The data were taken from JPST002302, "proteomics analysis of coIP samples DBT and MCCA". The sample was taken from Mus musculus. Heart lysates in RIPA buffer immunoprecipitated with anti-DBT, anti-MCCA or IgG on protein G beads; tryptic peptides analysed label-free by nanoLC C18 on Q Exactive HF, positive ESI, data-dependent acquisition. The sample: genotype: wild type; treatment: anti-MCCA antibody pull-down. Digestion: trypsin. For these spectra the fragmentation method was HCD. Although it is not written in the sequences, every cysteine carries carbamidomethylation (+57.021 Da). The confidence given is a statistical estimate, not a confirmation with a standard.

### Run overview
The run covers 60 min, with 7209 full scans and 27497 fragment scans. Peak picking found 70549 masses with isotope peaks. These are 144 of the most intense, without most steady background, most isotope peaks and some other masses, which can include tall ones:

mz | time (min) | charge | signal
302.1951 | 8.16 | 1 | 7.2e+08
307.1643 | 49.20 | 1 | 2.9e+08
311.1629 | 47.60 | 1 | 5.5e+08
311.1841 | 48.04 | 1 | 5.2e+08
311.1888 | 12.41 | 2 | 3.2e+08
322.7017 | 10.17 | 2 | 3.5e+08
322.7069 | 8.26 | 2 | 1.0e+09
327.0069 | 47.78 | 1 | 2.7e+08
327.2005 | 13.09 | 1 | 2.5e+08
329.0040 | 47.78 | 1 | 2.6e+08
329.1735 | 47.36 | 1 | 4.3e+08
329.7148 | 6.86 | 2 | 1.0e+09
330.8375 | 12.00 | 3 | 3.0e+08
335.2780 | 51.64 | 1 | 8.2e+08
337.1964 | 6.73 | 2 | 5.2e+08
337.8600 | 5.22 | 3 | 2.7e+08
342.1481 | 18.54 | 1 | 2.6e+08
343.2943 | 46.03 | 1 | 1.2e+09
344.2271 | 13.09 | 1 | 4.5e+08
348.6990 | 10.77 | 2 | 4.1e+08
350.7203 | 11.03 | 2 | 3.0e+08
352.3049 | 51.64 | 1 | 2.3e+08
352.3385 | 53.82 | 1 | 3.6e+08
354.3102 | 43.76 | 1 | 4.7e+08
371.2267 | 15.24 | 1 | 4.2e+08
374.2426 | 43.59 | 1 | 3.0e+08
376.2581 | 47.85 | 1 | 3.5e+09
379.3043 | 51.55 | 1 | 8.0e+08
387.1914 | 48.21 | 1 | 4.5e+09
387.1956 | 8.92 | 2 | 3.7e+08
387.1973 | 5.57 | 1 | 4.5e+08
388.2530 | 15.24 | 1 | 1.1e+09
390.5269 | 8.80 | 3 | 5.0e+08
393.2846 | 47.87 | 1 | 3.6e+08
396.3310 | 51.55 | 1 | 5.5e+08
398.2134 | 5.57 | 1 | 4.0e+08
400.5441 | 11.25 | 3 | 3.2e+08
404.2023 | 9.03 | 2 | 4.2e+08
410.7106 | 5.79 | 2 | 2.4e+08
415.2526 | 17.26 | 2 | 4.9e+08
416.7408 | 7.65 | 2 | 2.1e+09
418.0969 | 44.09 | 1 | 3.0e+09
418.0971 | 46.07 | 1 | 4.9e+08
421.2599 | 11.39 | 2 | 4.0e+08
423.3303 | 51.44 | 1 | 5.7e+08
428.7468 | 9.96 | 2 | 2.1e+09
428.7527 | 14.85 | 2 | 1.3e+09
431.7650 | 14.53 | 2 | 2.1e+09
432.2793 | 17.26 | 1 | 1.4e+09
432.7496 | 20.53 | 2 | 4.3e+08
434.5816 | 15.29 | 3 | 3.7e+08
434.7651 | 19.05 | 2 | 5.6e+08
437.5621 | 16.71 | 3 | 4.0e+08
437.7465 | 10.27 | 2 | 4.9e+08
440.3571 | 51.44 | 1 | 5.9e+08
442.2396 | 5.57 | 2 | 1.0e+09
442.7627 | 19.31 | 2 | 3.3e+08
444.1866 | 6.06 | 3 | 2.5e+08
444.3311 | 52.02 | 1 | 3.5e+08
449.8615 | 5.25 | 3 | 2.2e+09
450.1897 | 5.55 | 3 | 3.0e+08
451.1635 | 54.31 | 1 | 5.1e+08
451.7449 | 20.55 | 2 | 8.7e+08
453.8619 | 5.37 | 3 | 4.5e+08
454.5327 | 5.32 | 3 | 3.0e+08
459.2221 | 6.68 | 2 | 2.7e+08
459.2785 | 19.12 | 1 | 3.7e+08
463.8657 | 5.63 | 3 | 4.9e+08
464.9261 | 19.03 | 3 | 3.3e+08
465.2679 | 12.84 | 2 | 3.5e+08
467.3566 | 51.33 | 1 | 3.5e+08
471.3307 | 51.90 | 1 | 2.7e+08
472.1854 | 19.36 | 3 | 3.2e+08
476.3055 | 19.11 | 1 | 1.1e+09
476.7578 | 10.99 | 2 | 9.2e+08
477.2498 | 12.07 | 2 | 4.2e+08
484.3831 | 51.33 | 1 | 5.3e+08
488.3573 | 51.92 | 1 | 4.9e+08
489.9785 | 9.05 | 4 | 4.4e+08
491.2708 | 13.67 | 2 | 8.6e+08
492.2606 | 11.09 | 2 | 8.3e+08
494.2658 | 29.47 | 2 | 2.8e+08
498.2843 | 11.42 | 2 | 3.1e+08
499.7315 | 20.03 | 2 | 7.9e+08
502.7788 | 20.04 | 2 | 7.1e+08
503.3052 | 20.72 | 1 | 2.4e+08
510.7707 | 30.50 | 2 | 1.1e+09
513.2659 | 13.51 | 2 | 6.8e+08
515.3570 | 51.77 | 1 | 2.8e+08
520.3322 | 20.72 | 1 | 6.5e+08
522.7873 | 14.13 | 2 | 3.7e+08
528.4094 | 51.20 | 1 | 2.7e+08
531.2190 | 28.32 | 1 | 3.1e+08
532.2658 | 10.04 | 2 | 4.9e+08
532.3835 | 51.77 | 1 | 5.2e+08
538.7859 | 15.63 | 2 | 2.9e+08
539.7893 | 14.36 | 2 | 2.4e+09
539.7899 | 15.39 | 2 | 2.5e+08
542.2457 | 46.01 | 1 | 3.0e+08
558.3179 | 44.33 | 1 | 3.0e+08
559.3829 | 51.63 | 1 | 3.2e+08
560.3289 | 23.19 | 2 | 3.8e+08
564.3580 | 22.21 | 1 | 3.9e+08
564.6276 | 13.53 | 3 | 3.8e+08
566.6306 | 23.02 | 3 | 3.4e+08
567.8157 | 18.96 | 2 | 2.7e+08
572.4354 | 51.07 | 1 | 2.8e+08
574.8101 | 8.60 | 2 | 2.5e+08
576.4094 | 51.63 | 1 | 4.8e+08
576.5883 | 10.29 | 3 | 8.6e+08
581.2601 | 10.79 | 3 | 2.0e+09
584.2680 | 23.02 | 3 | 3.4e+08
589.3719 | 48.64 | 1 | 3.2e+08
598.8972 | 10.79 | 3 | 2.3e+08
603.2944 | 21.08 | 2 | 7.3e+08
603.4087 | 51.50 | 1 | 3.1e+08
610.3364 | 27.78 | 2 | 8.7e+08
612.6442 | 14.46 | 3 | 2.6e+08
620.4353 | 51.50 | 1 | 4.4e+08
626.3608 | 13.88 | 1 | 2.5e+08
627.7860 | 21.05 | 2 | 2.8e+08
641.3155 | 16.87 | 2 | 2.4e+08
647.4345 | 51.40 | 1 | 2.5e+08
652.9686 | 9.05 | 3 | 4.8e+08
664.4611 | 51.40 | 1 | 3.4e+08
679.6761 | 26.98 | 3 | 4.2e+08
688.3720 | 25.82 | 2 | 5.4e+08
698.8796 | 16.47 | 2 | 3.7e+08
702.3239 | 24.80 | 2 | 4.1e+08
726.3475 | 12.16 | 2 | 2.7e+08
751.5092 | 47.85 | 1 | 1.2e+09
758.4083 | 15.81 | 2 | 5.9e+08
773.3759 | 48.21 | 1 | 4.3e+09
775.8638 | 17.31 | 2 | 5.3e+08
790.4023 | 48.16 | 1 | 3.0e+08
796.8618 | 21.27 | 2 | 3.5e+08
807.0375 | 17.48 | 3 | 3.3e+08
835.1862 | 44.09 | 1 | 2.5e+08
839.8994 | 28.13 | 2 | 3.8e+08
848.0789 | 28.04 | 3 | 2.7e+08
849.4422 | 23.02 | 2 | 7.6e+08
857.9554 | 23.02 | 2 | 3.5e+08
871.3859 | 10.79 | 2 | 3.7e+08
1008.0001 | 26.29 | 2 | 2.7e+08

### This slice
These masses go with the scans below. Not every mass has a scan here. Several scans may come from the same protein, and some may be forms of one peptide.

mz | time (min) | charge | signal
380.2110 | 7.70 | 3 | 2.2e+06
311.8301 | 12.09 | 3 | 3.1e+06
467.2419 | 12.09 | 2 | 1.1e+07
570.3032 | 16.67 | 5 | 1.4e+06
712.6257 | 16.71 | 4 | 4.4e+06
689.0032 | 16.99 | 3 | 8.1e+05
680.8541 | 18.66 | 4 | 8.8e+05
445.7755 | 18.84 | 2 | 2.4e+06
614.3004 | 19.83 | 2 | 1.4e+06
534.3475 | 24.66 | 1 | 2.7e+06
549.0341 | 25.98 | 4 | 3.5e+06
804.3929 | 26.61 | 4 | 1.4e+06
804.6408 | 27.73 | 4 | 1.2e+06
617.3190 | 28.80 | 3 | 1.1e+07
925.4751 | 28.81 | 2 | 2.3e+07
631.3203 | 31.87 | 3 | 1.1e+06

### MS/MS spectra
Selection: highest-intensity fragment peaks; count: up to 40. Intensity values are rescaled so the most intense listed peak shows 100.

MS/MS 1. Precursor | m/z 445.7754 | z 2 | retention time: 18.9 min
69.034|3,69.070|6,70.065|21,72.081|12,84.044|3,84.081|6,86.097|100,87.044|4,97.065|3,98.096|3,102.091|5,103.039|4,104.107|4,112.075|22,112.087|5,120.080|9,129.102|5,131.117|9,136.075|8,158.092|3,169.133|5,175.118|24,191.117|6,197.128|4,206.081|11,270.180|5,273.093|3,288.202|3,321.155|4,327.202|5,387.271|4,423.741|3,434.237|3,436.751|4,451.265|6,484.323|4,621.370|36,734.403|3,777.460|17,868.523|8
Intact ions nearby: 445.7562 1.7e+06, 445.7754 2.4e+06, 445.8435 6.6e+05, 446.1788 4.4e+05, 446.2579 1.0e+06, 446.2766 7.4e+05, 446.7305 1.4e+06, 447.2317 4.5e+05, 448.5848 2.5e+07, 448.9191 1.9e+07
Proposed sequence: K[Acetyl]VGLLYR
Estimated confidence: 0.95
From: P2X purinoceptor 5 (P2rx5, Q91VE2)
Fragment annotation: 72.081 is immonium V | 86.097 is immonium L/I | 112.087 is immonium R-NH3 | 136.075 is immonium Y | 158.092 is y1-NH3 | 175.118 is y1 | 270.180 is b2 | 321.155 is y2-NH3 | 327.202 is b3 | 434.237 is y3-NH3 | 451.265 is y3 | 621.370 is y5

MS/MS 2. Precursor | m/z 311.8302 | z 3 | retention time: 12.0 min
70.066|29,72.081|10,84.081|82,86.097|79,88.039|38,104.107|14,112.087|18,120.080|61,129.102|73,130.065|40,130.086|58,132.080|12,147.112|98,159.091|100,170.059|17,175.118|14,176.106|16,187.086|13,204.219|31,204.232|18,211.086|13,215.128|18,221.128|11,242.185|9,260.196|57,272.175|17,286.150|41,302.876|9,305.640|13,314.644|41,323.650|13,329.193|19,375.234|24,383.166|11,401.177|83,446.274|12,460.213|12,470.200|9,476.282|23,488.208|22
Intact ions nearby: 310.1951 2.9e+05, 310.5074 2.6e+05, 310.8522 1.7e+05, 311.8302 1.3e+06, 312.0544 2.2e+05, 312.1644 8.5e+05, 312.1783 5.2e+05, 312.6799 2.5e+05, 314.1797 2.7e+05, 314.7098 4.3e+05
Proposed sequence: REDSWLK
Estimated confidence: 0.99
From: Protein NipSnap homolog 2 (Nipsnap2, O55126)
Fragment annotation: 84.081 is immonium K-NH3 | 86.097 is immonium L/I | 88.039 is immonium D | 112.087 is immonium R-NH3 | 129.102 is y1-H2O | 130.086 is y1-NH3 | 147.112 is y1 | 159.091 is immonium W | 215.128 is y3-NH3++ | 242.185 is y2-H2O | 260.196 is y2 | 286.150 is b2 | 383.166 is b3-H2O | 401.177 is b3 | 446.274 is y3 | 460.213 is a4 | 470.200 is b4-H2O | 488.208 is b4

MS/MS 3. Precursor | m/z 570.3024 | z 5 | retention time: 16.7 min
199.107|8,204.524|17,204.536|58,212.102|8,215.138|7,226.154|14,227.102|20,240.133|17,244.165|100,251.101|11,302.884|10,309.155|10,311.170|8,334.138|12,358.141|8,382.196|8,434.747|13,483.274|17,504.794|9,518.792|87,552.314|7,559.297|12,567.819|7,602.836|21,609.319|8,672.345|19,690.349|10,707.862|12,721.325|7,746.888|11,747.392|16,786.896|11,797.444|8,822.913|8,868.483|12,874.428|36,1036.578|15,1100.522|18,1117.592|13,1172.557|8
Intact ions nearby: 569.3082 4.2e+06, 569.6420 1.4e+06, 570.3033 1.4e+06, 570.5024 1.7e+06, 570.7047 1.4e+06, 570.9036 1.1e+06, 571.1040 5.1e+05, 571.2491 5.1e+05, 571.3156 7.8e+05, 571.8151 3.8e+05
Proposed sequence: KETAKPAAAPAPAASAAPEPLKDSAFDPK
Estimated confidence: 0.90
From: Myosin, light polypeptide 4 (Myl4, D6RFU4)
Fragment annotation: 199.107 is int. PE-CO | 226.154 is y2-H2O | 227.102 is int. PE | 240.133 is b2-H2O | 244.165 is y2 | 311.170 is int. PAAA | 334.138 is int. AFD | 434.747 is b9++ | 483.274 is b10++ | 518.792 is b11++ | 559.297 is y10++ | 602.836 is b13++ | 672.345 is y12++ | 707.862 is y13++ | 786.896 is y15++ | 797.444 is b8 | 868.483 is b9 | 1036.578 is b11 | 1117.592 is y10

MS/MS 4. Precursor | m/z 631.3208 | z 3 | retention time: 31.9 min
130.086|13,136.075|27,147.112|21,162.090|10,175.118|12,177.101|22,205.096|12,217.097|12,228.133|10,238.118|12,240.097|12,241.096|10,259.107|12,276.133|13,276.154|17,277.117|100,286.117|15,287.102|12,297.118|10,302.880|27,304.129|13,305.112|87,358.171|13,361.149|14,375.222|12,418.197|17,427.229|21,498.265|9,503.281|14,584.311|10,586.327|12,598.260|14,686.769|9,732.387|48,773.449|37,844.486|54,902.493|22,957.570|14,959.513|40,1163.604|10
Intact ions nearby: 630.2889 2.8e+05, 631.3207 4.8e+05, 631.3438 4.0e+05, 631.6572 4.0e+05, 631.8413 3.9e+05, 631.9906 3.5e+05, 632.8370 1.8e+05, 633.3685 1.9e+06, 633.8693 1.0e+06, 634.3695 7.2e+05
Proposed sequence: [Acetyl]-NFGPTGIGFGGLTQQVEK
Estimated confidence: 0.80
From: Cysteine and glycine-rich protein 3 (Csrp3, P50462), if the peptide is right
Fragment annotation: 130.086 is y1-NH3 | 147.112 is y1 | 228.133 is int. GIG | 276.133 is a2 | 276.154 is y2 | 286.117 is b2-H2O | 287.102 is b2-NH3 | 304.129 is b2 | 358.171 is int. TQQ | 361.149 is b3 | 375.222 is y3 | 503.281 is y4 | 598.260 is b6-H2O | 732.387 is y6 | 902.493 is y8 | 959.513 is y9 | 1163.604 is y11

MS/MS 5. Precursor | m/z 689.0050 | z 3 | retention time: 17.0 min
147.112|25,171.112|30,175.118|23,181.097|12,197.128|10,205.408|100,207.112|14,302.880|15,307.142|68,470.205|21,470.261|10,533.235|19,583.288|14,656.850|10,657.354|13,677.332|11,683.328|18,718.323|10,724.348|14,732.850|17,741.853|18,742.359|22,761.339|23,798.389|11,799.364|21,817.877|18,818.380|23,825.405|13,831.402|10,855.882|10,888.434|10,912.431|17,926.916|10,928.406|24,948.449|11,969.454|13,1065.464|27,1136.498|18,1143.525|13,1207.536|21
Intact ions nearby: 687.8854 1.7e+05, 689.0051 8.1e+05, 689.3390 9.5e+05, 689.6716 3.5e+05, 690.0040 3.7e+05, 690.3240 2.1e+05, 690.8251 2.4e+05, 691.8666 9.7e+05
Proposed sequence: [Acetyl]-KALDSTTVAAHESEIYCK
Estimated confidence: 0.90
From: Cysteine and glycine-rich protein 3 (Csrp3, P50462)
Fragment annotation: 147.112 is y1 | 171.112 is b1 | 307.142 is y2 | 470.205 is y3 | 470.261 is b4 | 533.235 is y8++ | 583.288 is y4 | 677.332 is b13++ | 683.328 is precursor-NH3+++ | 732.850 is b14-H2O++ | 741.853 is b14++ | 742.359 is b7-NH3 | 798.389 is b15++ | 799.364 is y6 | 855.882 is y15++ | 912.431 is y16++ | 928.406 is y7 | 1065.464 is y8 | 1136.498 is y9 | 1207.536 is y10

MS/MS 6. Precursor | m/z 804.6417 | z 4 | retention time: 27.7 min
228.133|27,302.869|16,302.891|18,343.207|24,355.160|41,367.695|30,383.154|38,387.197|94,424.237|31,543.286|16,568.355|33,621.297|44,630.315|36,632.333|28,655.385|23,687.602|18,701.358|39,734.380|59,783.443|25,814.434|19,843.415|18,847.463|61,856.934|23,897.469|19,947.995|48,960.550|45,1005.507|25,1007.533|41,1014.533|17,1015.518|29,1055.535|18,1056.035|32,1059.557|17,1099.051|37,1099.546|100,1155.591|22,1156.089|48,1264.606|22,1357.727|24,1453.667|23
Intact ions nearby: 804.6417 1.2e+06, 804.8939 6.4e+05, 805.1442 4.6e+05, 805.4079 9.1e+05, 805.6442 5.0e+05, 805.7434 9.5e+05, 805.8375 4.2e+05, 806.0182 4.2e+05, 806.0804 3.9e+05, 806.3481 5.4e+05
Proposed sequence: GIGFGQGAGCLSTDTGEHLGLQFQ[Deamidated]QSPKPAR
Estimated confidence: 0.80
Could also be: GIGFGQGAGCLSTDTGEHLGLQFQQ[Deamidated]SPKPAR, 0.05
The site of the modification is ambiguous.
From: Cysteine and glycine-rich protein 3 (Csrp3, P50462)
Fragment annotation, assuming the first: 228.133 is b3 | 343.207 is y3 | 568.355 is y5 | 632.333 is y17+++ | 655.385 is y6 | 783.443 is y7 | 843.415 is y23+++ | 897.469 is y16++ | 947.995 is y17++ | 1005.507 is y18++ | 1056.035 is y19++ | 1059.557 is y9 | 1099.546 is y20++ | 1156.089 is y21++ | 1264.606 is y23++ | 1357.727 is y12

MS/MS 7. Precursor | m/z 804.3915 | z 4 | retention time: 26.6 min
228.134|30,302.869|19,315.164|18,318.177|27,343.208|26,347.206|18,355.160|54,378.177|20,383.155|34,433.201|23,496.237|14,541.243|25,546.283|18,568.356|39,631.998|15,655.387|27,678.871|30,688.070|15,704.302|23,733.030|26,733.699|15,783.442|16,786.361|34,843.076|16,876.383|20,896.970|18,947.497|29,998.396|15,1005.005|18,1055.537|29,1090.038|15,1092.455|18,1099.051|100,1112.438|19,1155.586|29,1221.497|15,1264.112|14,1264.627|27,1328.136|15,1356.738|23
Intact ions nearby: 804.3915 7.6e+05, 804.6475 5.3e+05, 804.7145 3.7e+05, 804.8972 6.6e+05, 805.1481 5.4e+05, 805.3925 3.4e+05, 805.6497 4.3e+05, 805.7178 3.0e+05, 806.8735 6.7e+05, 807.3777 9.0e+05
Proposed sequence: GIGFGQGAGCLSTDTGEHLGLQFQQSPKPAR
Estimated confidence: 0.90
From: Cysteine and glycine-rich protein 3 (Csrp3, P50462)
Fragment annotation: 228.134 is b3 | 343.208 is y3 | 568.356 is y5 | 631.998 is y17+++ | 655.387 is y6 | 678.871 is y12++ | 733.030 is y20+++ | 783.442 is y7 | 843.076 is y23+++ | 896.970 is y16++ | 947.497 is y17++ | 1005.005 is y18++ | 1055.537 is y19++ | 1090.038 is y20-H2O++ | 1099.051 is y20++ | 1155.586 is y21++ | 1264.112 is y23++ | 1328.136 is y25++ | 1356.738 is y12

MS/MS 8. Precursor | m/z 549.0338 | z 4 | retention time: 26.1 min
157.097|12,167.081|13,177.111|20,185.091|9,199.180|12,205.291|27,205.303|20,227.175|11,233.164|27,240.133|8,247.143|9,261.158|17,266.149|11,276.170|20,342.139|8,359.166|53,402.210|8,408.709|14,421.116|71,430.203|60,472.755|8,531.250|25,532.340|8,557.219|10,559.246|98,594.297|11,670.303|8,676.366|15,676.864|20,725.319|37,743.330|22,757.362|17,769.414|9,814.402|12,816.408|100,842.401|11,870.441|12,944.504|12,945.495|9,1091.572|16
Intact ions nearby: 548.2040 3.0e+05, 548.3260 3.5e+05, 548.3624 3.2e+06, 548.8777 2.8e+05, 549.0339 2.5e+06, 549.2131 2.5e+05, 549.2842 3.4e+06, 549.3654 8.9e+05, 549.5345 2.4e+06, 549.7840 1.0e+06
Proposed sequence: none found

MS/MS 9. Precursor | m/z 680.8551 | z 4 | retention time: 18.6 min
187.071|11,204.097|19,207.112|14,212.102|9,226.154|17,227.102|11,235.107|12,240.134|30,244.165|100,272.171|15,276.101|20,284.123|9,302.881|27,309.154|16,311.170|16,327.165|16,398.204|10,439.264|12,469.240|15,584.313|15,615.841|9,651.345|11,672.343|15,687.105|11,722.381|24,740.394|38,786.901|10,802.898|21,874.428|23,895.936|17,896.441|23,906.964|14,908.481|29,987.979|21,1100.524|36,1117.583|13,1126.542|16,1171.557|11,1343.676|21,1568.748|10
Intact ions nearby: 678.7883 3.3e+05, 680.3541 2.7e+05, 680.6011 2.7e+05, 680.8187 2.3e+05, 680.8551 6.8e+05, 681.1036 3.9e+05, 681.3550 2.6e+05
Proposed sequence: ETAKPAAAPAPAASAAPEPLKDSAFDPK with an M+1 precursor
Estimated confidence: 0.90
From: Myosin, light polypeptide 4 (Myl4, D6RFU4)
Fragment annotation: 226.154 is y2-H2O | 240.134 is int. PAA | 244.165 is y2 | 284.123 is b3-H2O | 311.170 is int. PAAA | 327.165 is int. PAAS | 398.204 is int. PAASA | 469.240 is int. PAASAA | 651.345 is b7-H2O | 672.343 is y12++ | 722.381 is b8-H2O | 740.394 is b8 | 786.901 is y15++ | 908.481 is b10 | 1117.583 is y10 | 1343.676 is y12

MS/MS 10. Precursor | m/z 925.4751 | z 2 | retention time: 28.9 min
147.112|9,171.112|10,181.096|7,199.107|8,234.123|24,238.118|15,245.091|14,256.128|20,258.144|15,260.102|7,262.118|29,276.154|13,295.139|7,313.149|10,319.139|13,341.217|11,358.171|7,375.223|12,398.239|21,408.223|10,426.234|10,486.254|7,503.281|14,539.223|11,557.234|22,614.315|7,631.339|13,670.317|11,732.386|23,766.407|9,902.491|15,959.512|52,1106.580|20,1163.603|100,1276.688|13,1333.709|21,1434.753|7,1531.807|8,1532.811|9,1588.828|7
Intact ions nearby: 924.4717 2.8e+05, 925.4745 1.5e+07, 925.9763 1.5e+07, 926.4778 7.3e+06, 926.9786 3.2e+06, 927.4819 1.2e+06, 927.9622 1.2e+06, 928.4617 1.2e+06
Proposed sequence: NFGPTGIGFGGLTQQVEK
Estimated confidence: 0.99
From: Cysteine and glycine-rich protein 3 (Csrp3, P50462)
Fragment annotation: 147.112 is y1 | 171.112 is int. GI | 181.096 is int. PT-H2O | 199.107 is int. PT | 234.123 is a2 | 238.118 is int. GPT-H2O | 245.091 is b2-NH3 | 256.128 is int. GPT | 258.144 is y2-H2O | 262.118 is b2 | 276.154 is y2 | 313.149 is int. GPTG | 319.139 is b3 | 358.171 is int. TQQ | 375.223 is y3 | 426.234 is int. PTGIG | 486.254 is y4-NH3 | 503.281 is y4 | 557.234 is b6-NH3 | 614.315 is y5-NH3 | 631.339 is y5 | 670.317 is b7-NH3 | 732.386 is y6 | 766.407 is y15++ | 902.491 is y8 | 959.512 is y9 | 1106.580 is y10 | 1163.603 is y11 | 1276.688 is y12 | 1333.709 is y13 | 1434.753 is y14 | 1531.807 is y15 | 1532.811 is y15 isotope | 1588.828 is y16

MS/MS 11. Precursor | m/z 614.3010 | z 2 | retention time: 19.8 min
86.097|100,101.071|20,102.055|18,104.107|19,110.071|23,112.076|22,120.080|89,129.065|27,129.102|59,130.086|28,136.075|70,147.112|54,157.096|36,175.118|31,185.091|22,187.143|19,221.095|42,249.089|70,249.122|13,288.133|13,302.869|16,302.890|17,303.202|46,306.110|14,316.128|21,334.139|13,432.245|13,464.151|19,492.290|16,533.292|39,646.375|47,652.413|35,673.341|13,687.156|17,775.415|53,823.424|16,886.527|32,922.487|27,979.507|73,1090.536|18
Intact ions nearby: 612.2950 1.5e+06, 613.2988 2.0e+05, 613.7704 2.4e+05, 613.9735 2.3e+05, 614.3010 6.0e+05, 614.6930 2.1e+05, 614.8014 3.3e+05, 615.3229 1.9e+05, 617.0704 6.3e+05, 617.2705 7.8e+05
Proposed sequence: M[Oxidation]TGFELTEGVK
Estimated confidence: 0.99
From: Desmoglein-1 (DSG1, Q02413, Homo sapiens), a common contaminant
Fragment annotation: 86.097 is immonium L/I | 102.055 is immonium E | 120.080 is immonium F | 129.102 is y1-H2O | 130.086 is y1-NH3 | 147.112 is y1 | 157.096 is int. GV | 185.091 is b2-CH4SO | 221.095 is a2 | 249.089 is b2 | 303.202 is y3 | 306.110 is b3 | 316.128 is int. GFE-H2O | 334.139 is int. GFE | 432.245 is y4 | 533.292 is y5 | 646.375 is y6 | 775.415 is y7 | 922.487 is y8 | 979.507 is y9

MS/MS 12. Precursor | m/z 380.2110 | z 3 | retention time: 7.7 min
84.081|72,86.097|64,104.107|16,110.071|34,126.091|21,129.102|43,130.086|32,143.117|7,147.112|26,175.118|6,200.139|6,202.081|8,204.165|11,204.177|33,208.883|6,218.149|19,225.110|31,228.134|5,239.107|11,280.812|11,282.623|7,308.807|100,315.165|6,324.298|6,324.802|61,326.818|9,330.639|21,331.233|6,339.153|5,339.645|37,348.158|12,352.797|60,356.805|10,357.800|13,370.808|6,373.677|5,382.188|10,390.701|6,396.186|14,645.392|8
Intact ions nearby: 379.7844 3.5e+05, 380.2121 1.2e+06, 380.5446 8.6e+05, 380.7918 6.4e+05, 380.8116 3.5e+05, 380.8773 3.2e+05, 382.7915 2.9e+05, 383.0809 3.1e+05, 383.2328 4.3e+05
Proposed sequence: K[Acetyl]DAHSNLLAK
Estimated confidence: 0.80
Could also be: [Acetyl]-KDAHSNLLAK, 0.20
The site of the modification is ambiguous.
From: Protein NipSnap homolog 2 (Nipsnap2, O55126)
Fragment annotation, assuming the first: 84.081 is immonium K-NH3 | 86.097 is immonium L/I | 110.071 is immonium H | 126.091 is immonium K(ac)-NH3 | 129.102 is y1-H2O | 130.086 is y1-NH3 | 143.117 is a1 | 147.112 is y1 | 200.139 is y2-H2O | 218.149 is y2 | 239.107 is b4-NH3++ | 282.623 is b5-NH3++ | 315.165 is int. SNL | 331.233 is y3 | 339.153 is b6-H2O++ | 339.645 is b6-NH3++ | 348.158 is b6++ | 396.186 is b7-NH3++ | 645.392 is y6

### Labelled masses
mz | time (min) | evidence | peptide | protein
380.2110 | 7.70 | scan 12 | K[Acetyl]DAHSNLLAK (site uncertain) | Nipsnap2
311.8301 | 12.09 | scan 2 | REDSWLK | Nipsnap2
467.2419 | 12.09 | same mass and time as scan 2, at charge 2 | REDSWLK | Nipsnap2
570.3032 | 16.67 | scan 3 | KETAKPAAAPAPAASAAPEPLKDSAFDPK | Myl4
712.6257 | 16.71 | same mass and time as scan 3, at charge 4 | KETAKPAAAPAPAASAAPEPLKDSAFDPK | Myl4
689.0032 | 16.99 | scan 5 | [Acetyl]-KALDSTTVAAHESEIYCK | Csrp3
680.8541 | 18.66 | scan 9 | ETAKPAAAPAPAASAAPEPLKDSAFDPK with an M+1 precursor | Myl4
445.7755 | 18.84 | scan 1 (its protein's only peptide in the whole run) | K[Acetyl]VGLLYR | P2rx5 (rests on one peptide)
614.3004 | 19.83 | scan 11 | M[Oxidation]TGFELTEGVK | DSG1 of Homo sapiens, a contaminant
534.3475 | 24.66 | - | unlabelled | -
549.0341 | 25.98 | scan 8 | unlabelled | -
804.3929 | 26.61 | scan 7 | GIGFGQGAGCLSTDTGEHLGLQFQQSPKPAR | Csrp3
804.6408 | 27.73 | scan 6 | GIGFGQGAGCLSTDTGEHLGLQFQ[Deamidated]QSPKPAR (site uncertain) | Csrp3
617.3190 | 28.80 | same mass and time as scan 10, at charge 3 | NFGPTGIGFGGLTQQVEK | Csrp3
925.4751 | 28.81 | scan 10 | NFGPTGIGFGGLTQQVEK | Csrp3
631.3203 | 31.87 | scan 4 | [Acetyl]-NFGPTGIGFGGLTQQVEK (uncertain) | Csrp3, if the peptide is right

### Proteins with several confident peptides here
- Scans 2 and 12: 2 peptides of Protein NipSnap homolog 2 (Nipsnap2, O55126). These scans cover residues 36-42 and 53-62 of its 281 residues.
- Scans 3 and 9: 2 peptides of Myosin, light polypeptide 4 (Myl4, D6RFU4). These scans cover residues 10-38 of its 74 residues.
- Scans 5, 6, 7 and 10: 3 peptides of Cysteine and glycine-rich protein 3 (Csrp3, P50462). These scans cover residues 42-59, 70-100 and 175-192 of its 194 residues. Scan 4 may belong here too.